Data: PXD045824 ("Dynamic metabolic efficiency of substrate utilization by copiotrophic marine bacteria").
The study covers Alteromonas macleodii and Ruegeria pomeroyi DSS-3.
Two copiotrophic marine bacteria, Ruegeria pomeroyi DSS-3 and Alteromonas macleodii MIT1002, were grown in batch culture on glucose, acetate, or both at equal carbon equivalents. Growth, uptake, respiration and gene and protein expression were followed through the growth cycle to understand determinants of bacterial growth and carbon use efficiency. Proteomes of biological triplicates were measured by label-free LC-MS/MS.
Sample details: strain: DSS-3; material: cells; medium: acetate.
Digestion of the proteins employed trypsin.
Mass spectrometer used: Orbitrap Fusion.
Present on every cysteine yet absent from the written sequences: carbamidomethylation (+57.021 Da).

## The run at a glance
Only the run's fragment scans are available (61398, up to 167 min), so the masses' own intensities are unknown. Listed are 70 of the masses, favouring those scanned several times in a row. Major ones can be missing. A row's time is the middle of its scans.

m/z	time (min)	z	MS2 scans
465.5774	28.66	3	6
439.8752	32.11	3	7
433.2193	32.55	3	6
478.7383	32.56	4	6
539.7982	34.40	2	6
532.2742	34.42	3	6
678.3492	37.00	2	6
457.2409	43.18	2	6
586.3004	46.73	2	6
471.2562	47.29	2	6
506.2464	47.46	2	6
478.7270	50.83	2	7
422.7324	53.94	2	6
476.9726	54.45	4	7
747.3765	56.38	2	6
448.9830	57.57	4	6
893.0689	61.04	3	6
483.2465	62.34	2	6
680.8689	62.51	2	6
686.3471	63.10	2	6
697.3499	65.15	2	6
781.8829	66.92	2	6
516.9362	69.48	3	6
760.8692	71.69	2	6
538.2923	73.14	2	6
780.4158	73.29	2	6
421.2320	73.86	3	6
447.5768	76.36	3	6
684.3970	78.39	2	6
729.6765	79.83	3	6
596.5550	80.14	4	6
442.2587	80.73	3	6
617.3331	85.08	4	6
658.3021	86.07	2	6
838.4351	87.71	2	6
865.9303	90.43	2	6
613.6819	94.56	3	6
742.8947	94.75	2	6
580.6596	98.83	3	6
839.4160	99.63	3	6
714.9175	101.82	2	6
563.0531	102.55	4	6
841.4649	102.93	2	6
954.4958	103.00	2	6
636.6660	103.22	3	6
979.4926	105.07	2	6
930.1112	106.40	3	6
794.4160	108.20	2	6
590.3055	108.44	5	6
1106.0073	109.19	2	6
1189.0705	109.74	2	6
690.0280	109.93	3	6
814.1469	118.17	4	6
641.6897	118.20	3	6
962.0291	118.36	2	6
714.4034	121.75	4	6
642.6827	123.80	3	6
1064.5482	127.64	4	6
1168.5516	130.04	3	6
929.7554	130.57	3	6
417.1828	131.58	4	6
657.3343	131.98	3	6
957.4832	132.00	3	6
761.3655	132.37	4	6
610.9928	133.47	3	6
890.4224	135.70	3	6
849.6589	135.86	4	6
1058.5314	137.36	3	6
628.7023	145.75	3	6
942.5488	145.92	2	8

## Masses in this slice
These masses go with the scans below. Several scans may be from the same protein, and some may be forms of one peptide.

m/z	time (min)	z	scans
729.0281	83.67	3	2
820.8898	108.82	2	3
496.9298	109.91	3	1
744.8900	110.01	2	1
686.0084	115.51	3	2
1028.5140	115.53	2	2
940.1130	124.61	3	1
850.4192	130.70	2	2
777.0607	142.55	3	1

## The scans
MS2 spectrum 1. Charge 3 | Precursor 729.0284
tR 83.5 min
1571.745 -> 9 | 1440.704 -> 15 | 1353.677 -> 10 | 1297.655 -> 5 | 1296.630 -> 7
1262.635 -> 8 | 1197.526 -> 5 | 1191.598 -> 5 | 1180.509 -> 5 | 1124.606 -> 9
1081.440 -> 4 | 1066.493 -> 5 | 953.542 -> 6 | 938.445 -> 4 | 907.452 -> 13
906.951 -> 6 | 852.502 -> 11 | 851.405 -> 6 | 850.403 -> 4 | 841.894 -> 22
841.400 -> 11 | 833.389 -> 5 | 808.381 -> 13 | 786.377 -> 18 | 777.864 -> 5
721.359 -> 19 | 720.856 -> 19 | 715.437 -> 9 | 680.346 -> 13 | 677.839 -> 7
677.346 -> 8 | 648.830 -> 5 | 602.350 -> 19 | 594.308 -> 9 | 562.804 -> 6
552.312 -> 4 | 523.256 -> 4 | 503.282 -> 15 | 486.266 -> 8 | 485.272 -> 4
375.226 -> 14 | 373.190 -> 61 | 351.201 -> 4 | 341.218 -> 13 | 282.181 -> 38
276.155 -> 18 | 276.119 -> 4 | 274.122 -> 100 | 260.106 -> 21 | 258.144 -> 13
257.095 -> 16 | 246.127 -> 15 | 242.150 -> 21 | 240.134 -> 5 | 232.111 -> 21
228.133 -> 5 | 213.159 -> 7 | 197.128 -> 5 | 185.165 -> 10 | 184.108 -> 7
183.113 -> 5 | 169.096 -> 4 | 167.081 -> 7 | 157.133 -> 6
Rank 1: LCVIQMSGGDGNTHIVQVEK
Probability: 99%
Peak labels:
- 185.17: VI-CO internal
- 213.16: VI internal
- 228.13: VQ internal
- 232.11: CV-CO internal
- 242.15: IQ internal
- 246.13: a2
- 258.14: y2-H2O
- 260.11: CV internal
- 274.12: b2
- 276.16: y2
- 341.22: VIQ internal
- 373.19: b3
- 375.23: y3
- 485.27: y4-H2O
- 503.28: y4
- 562.80: y10^2+
- 602.35: y5
- 648.83: y12^2+
- 677.35: y13^2+
- 715.44: y6
- 720.86: y14^2+
- 721.36: y14^2+ iso1
- 777.86: y15-NH3^2+
- 786.38: y15^2+
- 833.39: b16-NH3^2+
- 841.40: y16-H2O^2+
- 841.89: b16^2+
- 850.40: y16^2+
- 852.50: y7
- 906.95: y17^2+
- 953.54: y8
- 1124.61: y10
- 1353.68: y13
- 1440.70: y14
- 1571.75: y15
Probable co-eluting peptide: VPAGNLVGVEGDGFK [z=2] - b2 197.13, y3 351.20, b6 552.31, y8 808.38, y9 907.45, y12 1191.60, y13 1262.64

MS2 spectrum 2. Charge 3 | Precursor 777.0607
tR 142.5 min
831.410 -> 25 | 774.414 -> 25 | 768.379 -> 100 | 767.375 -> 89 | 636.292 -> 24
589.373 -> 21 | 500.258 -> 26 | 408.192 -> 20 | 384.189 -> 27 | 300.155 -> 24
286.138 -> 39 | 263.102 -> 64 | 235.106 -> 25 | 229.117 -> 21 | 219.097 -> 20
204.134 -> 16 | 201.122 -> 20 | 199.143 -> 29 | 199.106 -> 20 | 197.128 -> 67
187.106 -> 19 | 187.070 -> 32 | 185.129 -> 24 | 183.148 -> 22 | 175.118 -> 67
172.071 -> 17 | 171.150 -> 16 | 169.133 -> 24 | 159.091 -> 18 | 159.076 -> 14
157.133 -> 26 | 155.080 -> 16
Rank 1: FDIAALYHAFGALTAPVYCTK
Probability: 60%
Peak labels:
- 235.11: a2
- 263.10: b2
- 300.16: DIA internal
- 384.19: y6^2+
- 408.19: y3
- 500.26: b5-H2O
- 767.38: y6
- 768.38: y14^2+

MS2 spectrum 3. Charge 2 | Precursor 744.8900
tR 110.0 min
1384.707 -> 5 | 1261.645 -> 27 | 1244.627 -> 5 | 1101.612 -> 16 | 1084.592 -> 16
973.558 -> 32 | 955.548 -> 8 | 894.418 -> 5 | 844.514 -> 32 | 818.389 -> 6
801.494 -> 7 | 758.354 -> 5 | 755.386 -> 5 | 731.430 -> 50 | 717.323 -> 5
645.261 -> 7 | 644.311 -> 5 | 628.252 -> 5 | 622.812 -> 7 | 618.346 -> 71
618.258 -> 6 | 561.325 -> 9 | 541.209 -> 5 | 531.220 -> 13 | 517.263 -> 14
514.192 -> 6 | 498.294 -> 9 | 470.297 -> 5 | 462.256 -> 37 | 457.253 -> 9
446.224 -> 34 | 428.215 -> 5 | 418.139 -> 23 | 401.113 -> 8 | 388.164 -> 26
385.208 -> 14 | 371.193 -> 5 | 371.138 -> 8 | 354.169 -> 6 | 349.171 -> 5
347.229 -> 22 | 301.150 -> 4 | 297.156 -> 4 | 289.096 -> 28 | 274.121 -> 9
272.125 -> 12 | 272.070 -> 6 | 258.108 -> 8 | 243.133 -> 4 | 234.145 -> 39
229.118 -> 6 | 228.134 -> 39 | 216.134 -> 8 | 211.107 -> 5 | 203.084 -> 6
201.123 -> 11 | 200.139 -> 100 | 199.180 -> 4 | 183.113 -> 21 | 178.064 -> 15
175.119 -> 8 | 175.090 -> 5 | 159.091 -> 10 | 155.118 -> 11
Rank 1: NLCQELLGVDISK
Probability: 99%
Peak labels:
- 183.11: IS-H2O internal
- 200.14: a2
- 201.12: IS internal
- 211.11: b2-NH3
- 216.13: y2-H2O
- 228.13: b2
- 229.12: DI internal
- 234.15: y2
- 243.13: EL internal
- 258.11: QE internal
- 272.13: GVD internal
- 289.10: CQ internal
- 347.23: y3
- 371.14: b3-NH3
- 371.19: QEL internal
- 385.21: LGVD internal
- 388.16: b3
- 418.14: CQE internal
- 462.26: y4
- 531.22: LCQE internal
- 561.33: y5
- 618.35: y6
- 622.81: y11-NH3^2+
- 645.26: b5
- 731.43: y7
- 758.35: b6
- 844.51: y8
- 955.55: y9-H2O
- 973.56: y9
- 1084.59: y10-NH3
- 1101.61: y10
- 1244.63: y11-NH3
- 1261.65: y11
Probable co-eluting peptide: MAASAADVINLDLEDSVAPSDK [z=3] - b2 203.08, b3 274.12, y3 349.17, y4 446.22, y5 517.26, b7 618.26, b8 717.32, y8 818.39

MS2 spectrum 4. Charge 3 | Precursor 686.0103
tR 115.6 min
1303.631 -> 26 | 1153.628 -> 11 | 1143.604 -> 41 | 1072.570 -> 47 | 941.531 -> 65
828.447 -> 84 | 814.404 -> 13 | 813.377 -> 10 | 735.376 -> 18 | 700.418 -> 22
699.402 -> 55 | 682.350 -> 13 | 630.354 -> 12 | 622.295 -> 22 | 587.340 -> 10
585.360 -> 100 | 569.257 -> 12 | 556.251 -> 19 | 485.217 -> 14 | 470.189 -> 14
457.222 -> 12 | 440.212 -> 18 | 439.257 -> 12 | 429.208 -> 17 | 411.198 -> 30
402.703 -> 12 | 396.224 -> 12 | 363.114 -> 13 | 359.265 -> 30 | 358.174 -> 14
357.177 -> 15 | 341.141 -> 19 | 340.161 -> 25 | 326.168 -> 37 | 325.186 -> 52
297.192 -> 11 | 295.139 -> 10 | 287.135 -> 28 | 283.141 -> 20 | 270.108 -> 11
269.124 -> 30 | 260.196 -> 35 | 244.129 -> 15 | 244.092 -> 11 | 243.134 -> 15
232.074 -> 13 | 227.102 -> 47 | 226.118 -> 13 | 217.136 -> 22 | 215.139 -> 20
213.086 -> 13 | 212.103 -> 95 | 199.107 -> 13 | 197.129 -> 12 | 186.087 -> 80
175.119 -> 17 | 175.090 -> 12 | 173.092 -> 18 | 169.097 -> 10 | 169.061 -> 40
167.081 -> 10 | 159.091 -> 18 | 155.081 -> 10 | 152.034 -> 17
Rank 1: GQTAAPNLCAMLENPEVLK
Probability: 99%
Peak labels:
- 155.08: TA-H2O internal
- 169.06: b2-NH3
- 169.10: AP internal
- 173.09: TA internal
- 186.09: b2
- 199.11: PE-CO internal
- 212.10: PN internal
- 215.14: LE-CO internal
- 226.12: TAA-H2O internal
- 227.10: PE internal
- 232.07: CA internal
- 243.13: LE internal
- 244.09: EN internal
- 244.13: TAA internal
- 260.20: y2
- 269.12: b3-H2O
- 270.11: b3-NH3
- 283.14: APN internal
- 287.14: b3
- 325.19: PNL internal
- 340.16: b4-H2O
- 341.14: b4-NH3
- 357.18: LEN internal
- 358.17: b4
- 359.27: y3
- 363.11: CAM internal
- 396.22: APNL internal
- 411.20: b5-H2O
- 429.21: b5
- 439.26: PEVL internal
- 440.21: NPEV internal
- 470.19: ENPE internal
- 485.22: PNLC internal
- 556.25: PNLCA internal
- 585.36: y5
- 622.30: b7-H2O
- 699.40: y6
- 735.38: b8-H2O
- 814.40: y14^2+
- 828.45: y7
- 941.53: y8
- 1072.57: y9
- 1143.60: y10
- 1303.63: y11

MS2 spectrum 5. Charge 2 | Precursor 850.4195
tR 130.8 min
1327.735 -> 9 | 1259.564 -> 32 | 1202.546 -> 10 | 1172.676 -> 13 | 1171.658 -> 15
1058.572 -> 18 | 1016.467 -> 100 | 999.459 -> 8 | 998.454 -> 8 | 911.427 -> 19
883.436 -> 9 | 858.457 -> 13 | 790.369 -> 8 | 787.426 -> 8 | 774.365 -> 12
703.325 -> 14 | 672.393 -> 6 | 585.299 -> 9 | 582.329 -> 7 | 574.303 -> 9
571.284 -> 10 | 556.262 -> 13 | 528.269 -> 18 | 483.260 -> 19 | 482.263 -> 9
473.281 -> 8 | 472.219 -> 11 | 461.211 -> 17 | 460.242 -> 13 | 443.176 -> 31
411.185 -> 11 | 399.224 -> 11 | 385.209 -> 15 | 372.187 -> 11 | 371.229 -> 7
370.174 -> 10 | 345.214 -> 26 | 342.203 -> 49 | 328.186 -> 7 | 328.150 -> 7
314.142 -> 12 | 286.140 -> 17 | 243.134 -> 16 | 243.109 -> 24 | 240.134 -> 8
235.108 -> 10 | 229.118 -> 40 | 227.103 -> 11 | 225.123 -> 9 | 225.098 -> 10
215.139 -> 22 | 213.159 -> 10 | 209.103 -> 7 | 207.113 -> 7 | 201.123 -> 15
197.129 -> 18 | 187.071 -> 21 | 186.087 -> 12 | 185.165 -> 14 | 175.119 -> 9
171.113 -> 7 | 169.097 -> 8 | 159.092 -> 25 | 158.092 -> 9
Rank 1: LDLVGWPETDIFAHS
Probability: 99%
Peak labels:
- 159.09: imm W
- 201.12: a2
- 225.10: y2-H2O
- 229.12: b2
- 243.11: y2
- 314.14: y3
- 328.15: PET internal
- 328.19: DLV internal
- 342.20: b3
- 385.21: DLVG internal
- 443.18: PETD internal
- 461.21: y4
- 556.26: PETDI internal
- 574.30: y5
- 703.33: PETDIF internal
- 790.37: y7
- 998.45: y9-H2O
- 999.46: y9-H2O iso1
- 1016.47: y9
- 1202.55: y10
- 1259.56: y11

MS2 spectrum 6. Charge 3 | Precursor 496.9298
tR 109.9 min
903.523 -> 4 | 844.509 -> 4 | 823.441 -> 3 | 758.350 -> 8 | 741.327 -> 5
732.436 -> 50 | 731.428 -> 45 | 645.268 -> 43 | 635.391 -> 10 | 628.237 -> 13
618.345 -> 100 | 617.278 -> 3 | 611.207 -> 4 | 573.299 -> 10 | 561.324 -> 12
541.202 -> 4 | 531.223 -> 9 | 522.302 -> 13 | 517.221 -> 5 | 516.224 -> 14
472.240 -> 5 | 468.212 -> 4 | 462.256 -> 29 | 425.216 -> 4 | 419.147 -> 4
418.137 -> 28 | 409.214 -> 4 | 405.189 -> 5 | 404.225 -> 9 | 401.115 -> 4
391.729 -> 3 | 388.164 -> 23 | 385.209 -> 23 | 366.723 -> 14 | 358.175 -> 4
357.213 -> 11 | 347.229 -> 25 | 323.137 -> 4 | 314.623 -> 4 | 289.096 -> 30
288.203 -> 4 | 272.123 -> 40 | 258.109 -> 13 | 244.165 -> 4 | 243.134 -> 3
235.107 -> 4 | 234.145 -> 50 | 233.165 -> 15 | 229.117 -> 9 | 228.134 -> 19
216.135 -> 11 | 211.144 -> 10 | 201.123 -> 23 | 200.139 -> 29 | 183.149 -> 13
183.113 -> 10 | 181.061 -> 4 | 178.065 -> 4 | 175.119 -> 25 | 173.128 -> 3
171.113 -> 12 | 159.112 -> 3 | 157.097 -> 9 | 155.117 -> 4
Same neutral mass as scan 3, at another charge and at about the same time. The peaks in common include scan 3's b6, y2, y3, y4, y5, y6, y7 and y8.
Rank 1: NLCQELLGVDISK
Probability: 99%
Peak labels:
- 157.10: GV internal
- 171.11: LG internal
- 173.13: IS-CO internal
- 183.11: IS-H2O internal
- 200.14: a2
- 201.12: IS internal
- 216.14: y2-H2O
- 228.13: b2
- 229.12: DI internal
- 234.15: y2
- 243.13: EL internal
- 258.11: QE internal
- 272.12: GVD internal
- 289.10: CQ internal
- 347.23: y3
- 357.21: y7-H2O^2+
- 385.21: LGVD internal
- 388.16: b3
- 418.14: CQE internal
- 462.26: y4
- 516.22: b4
- 531.22: LCQE internal
- 561.32: y5
- 618.35: y6
- 628.24: b5-NH3
- 645.27: b5
- 731.43: y7
- 741.33: b6-NH3
- 758.35: b6
- 844.51: y8

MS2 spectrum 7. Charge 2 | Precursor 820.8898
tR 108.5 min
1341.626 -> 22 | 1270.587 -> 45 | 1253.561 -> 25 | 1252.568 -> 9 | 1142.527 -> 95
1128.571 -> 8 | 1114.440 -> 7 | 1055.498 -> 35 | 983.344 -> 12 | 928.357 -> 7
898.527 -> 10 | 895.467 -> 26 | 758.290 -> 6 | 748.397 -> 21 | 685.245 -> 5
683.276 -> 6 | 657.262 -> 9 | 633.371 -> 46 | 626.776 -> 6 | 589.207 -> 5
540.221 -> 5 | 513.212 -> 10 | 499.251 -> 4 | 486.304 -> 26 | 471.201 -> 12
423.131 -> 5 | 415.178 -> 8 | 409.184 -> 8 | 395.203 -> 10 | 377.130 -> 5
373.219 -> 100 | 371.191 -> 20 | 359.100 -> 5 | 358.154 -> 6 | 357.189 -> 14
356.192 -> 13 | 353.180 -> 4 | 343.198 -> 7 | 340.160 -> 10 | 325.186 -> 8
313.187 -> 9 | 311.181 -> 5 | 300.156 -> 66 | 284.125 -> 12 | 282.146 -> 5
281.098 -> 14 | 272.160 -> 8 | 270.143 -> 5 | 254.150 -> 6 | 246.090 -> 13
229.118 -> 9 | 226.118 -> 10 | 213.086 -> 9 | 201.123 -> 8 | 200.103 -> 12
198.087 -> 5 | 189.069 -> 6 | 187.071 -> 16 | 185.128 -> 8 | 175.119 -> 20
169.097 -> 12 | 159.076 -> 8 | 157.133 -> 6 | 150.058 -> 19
Rank 1: ADLAQSCFDFLPTR
Probability: 99%
Peak labels:
- 157.13: LA-CO internal
- 159.08: a2
- 175.12: y1
- 185.13: LA internal
- 187.07: b2
- 200.10: AQ internal
- 201.12: DL-CO internal
- 229.12: DL internal
- 272.16: a3
- 282.15: b3-H2O
- 300.16: b3
- 313.19: LAQ internal
- 343.20: a4
- 353.18: b4-H2O
- 356.19: y3-NH3
- 371.19: b4
- 373.22: y3
- 423.13: CFD internal
- 486.30: y4
- 499.25: b5
- 633.37: y5
- 748.40: y6
- 895.47: y7
- 1055.50: y8
- 1142.53: y9
- 1252.57: y10-H2O
- 1253.56: y10-NH3
- 1270.59: y10
- 1341.63: y11

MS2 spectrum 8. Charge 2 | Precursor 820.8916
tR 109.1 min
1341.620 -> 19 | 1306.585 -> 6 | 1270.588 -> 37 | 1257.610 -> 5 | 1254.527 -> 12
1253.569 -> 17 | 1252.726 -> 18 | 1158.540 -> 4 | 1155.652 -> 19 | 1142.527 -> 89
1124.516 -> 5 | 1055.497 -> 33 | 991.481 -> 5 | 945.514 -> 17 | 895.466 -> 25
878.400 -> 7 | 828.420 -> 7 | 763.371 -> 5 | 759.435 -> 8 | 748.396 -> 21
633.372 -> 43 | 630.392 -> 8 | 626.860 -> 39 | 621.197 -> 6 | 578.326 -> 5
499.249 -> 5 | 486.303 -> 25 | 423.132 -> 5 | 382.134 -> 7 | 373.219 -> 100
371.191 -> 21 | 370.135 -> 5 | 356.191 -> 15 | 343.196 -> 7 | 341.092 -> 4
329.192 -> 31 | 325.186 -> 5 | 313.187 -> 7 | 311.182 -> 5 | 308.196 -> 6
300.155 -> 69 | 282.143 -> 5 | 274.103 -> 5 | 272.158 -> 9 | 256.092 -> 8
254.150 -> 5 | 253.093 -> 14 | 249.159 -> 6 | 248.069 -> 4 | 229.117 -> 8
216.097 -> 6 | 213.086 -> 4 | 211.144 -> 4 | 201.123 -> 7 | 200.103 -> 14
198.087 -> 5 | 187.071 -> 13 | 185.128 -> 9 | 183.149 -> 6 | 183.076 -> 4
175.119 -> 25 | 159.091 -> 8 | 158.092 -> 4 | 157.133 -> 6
The same precursor as scan 7. Shared peaks include that scan's y4, y5, y6, y7, y8, y9, y10 and y11.
Rank 1: ADLAQSCFDFLPTR
Probability: 99%
Peak labels:
- 157.13: LA-CO internal
- 158.09: y1-NH3
- 175.12: y1
- 183.15: LP-CO internal
- 185.13: LA internal
- 187.07: b2
- 198.09: QS-H2O internal
- 200.10: AQ internal
- 201.12: DL-CO internal
- 211.14: LP internal
- 216.10: QS internal
- 229.12: DL internal
- 248.07: SC internal
- 272.16: a3
- 282.14: b3-H2O
- 300.16: b3
- 313.19: LAQ internal
- 343.20: a4
- 356.19: y3-NH3
- 371.19: b4
- 373.22: y3
- 423.13: CFD internal
- 486.30: y4
- 499.25: b5
- 633.37: y5
- 748.40: y6
- 895.47: y7
- 1055.50: y8
- 1124.52: y9-H2O
- 1142.53: y9
- 1253.57: y10-NH3
- 1270.59: y10
- 1341.62: y11

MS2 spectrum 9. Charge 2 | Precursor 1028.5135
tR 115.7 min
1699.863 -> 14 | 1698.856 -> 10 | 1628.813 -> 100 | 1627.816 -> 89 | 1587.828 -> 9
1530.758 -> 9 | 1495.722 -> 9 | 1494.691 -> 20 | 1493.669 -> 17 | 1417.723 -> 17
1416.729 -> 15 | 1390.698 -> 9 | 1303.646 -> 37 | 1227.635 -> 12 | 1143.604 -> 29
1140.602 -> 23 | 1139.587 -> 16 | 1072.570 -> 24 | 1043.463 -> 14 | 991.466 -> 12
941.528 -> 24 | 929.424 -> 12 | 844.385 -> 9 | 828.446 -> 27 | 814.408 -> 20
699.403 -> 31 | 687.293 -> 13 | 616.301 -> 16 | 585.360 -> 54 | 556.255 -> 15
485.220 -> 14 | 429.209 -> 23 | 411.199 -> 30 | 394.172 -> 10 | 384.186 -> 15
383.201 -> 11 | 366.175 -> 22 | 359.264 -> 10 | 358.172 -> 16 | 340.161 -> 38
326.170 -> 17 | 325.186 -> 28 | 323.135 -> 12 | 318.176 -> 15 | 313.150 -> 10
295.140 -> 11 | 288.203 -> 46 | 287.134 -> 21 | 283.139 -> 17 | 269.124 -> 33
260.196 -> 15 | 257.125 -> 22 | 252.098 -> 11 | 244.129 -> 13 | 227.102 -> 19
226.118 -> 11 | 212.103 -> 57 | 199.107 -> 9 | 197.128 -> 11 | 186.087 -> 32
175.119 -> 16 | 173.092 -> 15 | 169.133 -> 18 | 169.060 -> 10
Same neutral mass as scan 4, in a different charge state and at about the same time. Shared peaks include that scan's y5, y6, y7, y8, y9, y10, y11 and y14^2+.
Rank 1: GQTAAPNLCAMLENPEVLK
Probability: 99%
Peak labels:
- 169.06: b2-NH3
- 173.09: TA internal
- 186.09: b2
- 199.11: PE-CO internal
- 212.10: PN internal
- 226.12: TAA-H2O internal
- 227.10: PE internal
- 244.13: TAA internal
- 260.20: y2
- 269.12: b3-H2O
- 283.14: APN internal
- 287.13: b3
- 325.19: PNL internal
- 326.17: PEV internal
- 340.16: b4-H2O
- 358.17: b4
- 359.26: y3
- 411.20: b5-H2O
- 429.21: b5
- 485.22: PNLC internal
- 556.26: PNLCA internal
- 585.36: y5
- 687.29: PNLCAM internal
- 699.40: y6
- 814.41: y14^2+
- 828.45: y7
- 941.53: y8
- 1072.57: y9
- 1143.60: y10
- 1303.65: y11
- 1416.73: y12
- 1417.72: y12 iso1
- 1530.76: y13
- 1627.82: y14
- 1628.81: y14 iso1
- 1698.86: y15
- 1699.86: y15 iso1

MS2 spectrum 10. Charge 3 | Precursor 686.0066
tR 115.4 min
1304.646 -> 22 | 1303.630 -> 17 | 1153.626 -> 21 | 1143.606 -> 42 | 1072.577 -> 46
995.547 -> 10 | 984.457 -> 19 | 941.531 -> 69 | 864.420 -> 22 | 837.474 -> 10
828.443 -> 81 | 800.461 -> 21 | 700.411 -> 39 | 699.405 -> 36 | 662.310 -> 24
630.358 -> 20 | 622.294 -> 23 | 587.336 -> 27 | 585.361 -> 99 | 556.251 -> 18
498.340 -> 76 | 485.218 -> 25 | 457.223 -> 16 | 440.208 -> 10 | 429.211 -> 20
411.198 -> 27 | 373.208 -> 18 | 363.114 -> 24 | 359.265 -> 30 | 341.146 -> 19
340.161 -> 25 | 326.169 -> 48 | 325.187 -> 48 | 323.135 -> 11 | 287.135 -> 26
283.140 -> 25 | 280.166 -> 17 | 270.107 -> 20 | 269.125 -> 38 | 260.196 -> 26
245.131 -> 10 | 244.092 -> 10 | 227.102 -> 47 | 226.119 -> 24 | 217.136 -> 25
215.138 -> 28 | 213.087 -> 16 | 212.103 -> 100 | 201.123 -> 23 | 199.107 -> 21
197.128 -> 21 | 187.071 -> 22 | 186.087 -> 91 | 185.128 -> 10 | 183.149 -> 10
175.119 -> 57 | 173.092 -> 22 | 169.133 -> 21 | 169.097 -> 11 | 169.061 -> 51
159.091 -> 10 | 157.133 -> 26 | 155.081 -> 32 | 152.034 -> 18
Same precursor as scan 4 and at about the same time. Recurring here: scan 4's y3, y5, y6, y7, y8, y9, y10 and y11.
Rank 1: GQTAAPNLCAMLENPEVLK
Probability: 90%
Peak labels:
- 155.08: TA-H2O internal
- 169.06: b2-NH3
- 169.10: AP internal
- 173.09: TA internal
- 186.09: b2
- 199.11: PE-CO internal
- 212.10: PN internal
- 217.14: ML-CO internal
- 227.10: PE internal
- 244.09: EN internal
- 245.13: ML internal
- 260.20: y2
- 269.13: b3-H2O
- 270.11: b3-NH3
- 283.14: APN internal
- 287.14: b3
- 325.19: PNL internal
- 326.17: PEV internal
- 340.16: b4-H2O
- 341.15: b4-NH3
- 359.27: y3
- 363.11: CAM internal
- 411.20: b5-H2O
- 429.21: b5
- 485.22: PNLC internal
- 556.25: PNLCA internal
- 585.36: y5
- 622.29: b7-H2O
- 699.41: y6
- 828.44: y7
- 941.53: y8
- 984.46: b10
- 1072.58: y9
- 1143.61: y10
- 1303.63: y11

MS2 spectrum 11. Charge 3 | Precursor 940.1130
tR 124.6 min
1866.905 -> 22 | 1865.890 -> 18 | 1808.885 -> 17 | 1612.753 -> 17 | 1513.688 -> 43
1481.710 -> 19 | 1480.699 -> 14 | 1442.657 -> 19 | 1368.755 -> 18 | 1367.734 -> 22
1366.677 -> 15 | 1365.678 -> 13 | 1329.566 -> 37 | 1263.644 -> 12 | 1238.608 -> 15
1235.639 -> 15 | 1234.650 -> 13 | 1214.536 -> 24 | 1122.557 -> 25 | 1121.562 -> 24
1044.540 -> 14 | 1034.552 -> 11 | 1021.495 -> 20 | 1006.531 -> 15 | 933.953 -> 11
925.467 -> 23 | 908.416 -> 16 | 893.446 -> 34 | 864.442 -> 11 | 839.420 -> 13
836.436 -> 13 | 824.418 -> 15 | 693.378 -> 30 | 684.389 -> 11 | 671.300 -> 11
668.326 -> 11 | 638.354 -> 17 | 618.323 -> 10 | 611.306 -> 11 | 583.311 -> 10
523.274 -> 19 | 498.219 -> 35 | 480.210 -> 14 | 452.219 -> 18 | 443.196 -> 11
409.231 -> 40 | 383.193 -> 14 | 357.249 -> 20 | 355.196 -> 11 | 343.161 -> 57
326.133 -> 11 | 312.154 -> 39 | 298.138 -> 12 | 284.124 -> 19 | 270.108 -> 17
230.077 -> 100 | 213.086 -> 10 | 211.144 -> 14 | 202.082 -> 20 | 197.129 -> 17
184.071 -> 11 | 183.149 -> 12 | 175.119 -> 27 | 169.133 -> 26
Rank 1: NDLPDGLDLGPVVAIDCETMGLNPHR
Probability: 90%
Peak labels:
- 169.13: PV-CO internal
- 175.12: y1
- 183.15: LP-CO internal
- 197.13: PV internal
- 202.08: a2
- 211.14: LP internal
- 213.09: PD internal
- 230.08: b2
- 270.11: PDG internal
- 326.13: b3-NH3
- 343.16: b3
- 383.19: LPDG internal
- 409.23: y3
- 498.22: PDGLD internal
- 523.27: y4
- 611.31: PDGLDL internal
- 693.38: y6
- 824.42: y7
- 925.47: y8
- 1214.54: y10
- 1238.61: y23^2+
- 1329.57: y11
- 1442.66: y12
- 1513.69: y13
- 1612.75: y14
- 1808.89: y16
- 1865.89: y17
- 1866.91: y17 iso1

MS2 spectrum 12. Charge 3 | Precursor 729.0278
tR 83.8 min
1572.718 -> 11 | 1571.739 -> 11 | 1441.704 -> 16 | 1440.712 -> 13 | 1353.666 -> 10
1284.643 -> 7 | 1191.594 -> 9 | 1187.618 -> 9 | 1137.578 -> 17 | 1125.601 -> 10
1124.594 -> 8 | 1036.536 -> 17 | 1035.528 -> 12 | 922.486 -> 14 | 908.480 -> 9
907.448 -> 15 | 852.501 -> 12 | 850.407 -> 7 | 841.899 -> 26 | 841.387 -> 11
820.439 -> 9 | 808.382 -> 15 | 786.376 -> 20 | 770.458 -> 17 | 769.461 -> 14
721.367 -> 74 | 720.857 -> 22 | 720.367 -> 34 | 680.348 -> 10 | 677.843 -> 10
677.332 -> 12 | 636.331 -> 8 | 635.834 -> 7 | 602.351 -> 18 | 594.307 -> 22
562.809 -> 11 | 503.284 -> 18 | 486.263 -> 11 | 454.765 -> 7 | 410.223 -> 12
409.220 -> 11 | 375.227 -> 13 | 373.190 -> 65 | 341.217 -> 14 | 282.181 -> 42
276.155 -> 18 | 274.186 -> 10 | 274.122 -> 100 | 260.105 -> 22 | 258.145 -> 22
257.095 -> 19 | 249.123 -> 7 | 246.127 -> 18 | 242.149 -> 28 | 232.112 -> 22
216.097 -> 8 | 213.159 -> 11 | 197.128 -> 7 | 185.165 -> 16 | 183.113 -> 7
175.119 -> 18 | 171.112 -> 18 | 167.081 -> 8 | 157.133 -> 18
The same precursor as scan 1 and at about the same time. Shared peaks include scan 1's y10^2+, y13, y13^2+, y14, y14^2+, y15, y15^2+ and y16^2+.
Rank 1: LCVIQMSGGDGNTHIVQVEK
Probability: 99%
Peak labels:
- 246.13: a2
- 258.15: y2-H2O
- 274.12: b2
- 276.16: y2
- 341.22: VIQ internal
- 373.19: b3
- 375.23: y3
- 486.26: y4-NH3
- 503.28: y4
- 562.81: y10^2+
- 602.35: y5
- 677.33: y13^2+
- 720.86: y14^2+
- 786.38: y15^2+
- 841.39: y16-H2O^2+
- 841.90: b16^2+
- 850.41: y16^2+
- 852.50: y7
- 1124.59: y10
- 1125.60: y10 iso1
- 1353.67: y13
- 1440.71: y14
- 1441.70: y14 iso1
- 1571.74: y15

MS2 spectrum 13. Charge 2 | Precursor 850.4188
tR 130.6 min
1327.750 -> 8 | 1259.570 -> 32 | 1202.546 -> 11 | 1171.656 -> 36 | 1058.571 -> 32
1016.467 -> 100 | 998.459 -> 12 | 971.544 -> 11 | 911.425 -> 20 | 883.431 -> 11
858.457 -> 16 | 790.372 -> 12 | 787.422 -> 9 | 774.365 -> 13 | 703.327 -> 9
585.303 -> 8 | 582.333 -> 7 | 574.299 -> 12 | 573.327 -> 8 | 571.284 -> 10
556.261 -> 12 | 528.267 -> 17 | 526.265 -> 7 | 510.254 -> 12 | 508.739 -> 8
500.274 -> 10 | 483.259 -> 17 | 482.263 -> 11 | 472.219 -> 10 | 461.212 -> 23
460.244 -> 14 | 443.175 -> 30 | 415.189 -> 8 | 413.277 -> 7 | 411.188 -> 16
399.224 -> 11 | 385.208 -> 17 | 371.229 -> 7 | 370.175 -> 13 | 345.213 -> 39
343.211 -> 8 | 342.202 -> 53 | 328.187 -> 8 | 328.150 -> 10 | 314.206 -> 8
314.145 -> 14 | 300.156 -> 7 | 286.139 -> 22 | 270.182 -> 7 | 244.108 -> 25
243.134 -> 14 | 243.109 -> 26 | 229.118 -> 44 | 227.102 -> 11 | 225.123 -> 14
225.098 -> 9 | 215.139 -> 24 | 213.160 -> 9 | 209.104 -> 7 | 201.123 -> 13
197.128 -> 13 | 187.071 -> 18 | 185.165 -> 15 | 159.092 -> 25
The same precursor as scan 5 and at about the same time. Recurring here: scan 5's y2, y3, y4, y5, y7, y9, y10 and y11.
Rank 1: LDLVGWPETDIFAHS
Probability: 99%
Peak labels:
- 159.09: imm W
- 201.12: a2
- 225.10: y2-H2O
- 229.12: b2
- 243.11: y2
- 270.18: LVG internal
- 314.15: y3
- 314.21: a3
- 328.15: PET internal
- 328.19: DLV internal
- 342.20: b3
- 385.21: DLVG internal
- 443.18: PETD internal
- 461.21: y4
- 508.74: y9^2+
- 556.26: PETDI internal
- 574.30: y5
- 703.33: PETDIF internal
- 790.37: y7
- 998.46: y9-H2O
- 1016.47: y9
- 1202.55: y10
- 1259.57: y11

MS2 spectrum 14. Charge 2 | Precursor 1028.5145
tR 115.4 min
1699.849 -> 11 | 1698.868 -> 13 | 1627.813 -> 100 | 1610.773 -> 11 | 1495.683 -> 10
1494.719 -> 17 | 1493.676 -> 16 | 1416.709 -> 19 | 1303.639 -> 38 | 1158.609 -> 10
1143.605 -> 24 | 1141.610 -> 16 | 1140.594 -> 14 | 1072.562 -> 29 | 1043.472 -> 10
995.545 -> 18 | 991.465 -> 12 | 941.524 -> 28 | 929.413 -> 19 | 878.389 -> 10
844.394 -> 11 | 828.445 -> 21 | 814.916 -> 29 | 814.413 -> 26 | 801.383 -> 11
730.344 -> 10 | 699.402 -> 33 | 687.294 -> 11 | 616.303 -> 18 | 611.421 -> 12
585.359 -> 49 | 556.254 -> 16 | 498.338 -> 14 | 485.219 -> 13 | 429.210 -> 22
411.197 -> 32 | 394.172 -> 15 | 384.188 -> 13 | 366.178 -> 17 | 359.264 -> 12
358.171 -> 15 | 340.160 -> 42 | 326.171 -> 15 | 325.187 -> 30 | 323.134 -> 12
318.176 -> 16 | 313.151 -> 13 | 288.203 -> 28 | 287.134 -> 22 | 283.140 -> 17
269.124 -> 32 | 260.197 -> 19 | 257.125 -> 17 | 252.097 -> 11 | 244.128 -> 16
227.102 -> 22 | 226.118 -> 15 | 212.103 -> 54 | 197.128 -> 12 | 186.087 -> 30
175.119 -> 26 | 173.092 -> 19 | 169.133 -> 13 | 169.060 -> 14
The same precursor as scan 9 and at about the same time. Recurring here: that scan's y8, y9, y10, y11, y12, y14, y14^2+ and y15.
Rank 1: GQTAAPNLCAMLENPEVLK
Probability: 99%
Peak labels:
- 169.06: b2-NH3
- 173.09: TA internal
- 186.09: b2
- 212.10: PN internal
- 226.12: TAA-H2O internal
- 227.10: PE internal
- 244.13: TAA internal
- 260.20: y2
- 269.12: b3-H2O
- 283.14: APN internal
- 287.13: b3
- 325.19: PNL internal
- 326.17: PEV internal
- 340.16: b4-H2O
- 358.17: b4
- 359.26: y3
- 411.20: b5-H2O
- 429.21: b5
- 485.22: PNLC internal
- 556.25: PNLCA internal
- 585.36: y5
- 687.29: PNLCAM internal
- 699.40: y6
- 814.41: y14^2+
- 814.92: y14^2+ iso1
- 828.45: y7
- 941.52: y8
- 1072.56: y9
- 1143.61: y10
- 1303.64: y11
- 1416.71: y12
- 1610.77: y14-NH3
- 1627.81: y14
- 1698.87: y15

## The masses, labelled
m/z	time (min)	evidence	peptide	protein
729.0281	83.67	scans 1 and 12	LCVIQMSGGDGNTHIVQVEK	Exonuclease, putative (Q5LWM8)
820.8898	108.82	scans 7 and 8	ADLAQSCFDFLPTR	Exonuclease, putative (Q5LWM8)
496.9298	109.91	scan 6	NLCQELLGVDISK	Exonuclease, putative (Q5LWM8)
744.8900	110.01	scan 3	NLCQELLGVDISK	Exonuclease, putative (Q5LWM8)
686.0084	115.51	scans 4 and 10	GQTAAPNLCAMLENPEVLK	Exonuclease, putative (Q5LWM8)
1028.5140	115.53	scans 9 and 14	GQTAAPNLCAMLENPEVLK	Exonuclease, putative (Q5LWM8)
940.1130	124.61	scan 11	NDLPDGLDLGPVVAIDCETMGLNPHR	Exonuclease, putative (Q5LWM8)
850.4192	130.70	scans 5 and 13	LDLVGWPETDIFAHS	Exonuclease, putative (Q5LWM8)
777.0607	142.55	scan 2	FDIAALYHAFGALTAPVYCTK (uncertain)	Exonuclease, putative (Q5LWM8), if the peptide is right

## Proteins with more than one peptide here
- Scans 1, 3, 4, 5, 6, 7, 8, 9, 10, 11, 12, 13 and 14: 6 peptides of Exonuclease, putative (SPO0083, Q5LWM8). These scans cover residues 8-33, 36-74, 118-130, 174-187 and 190-204 of its 204 residues. Scan 2 may belong here too.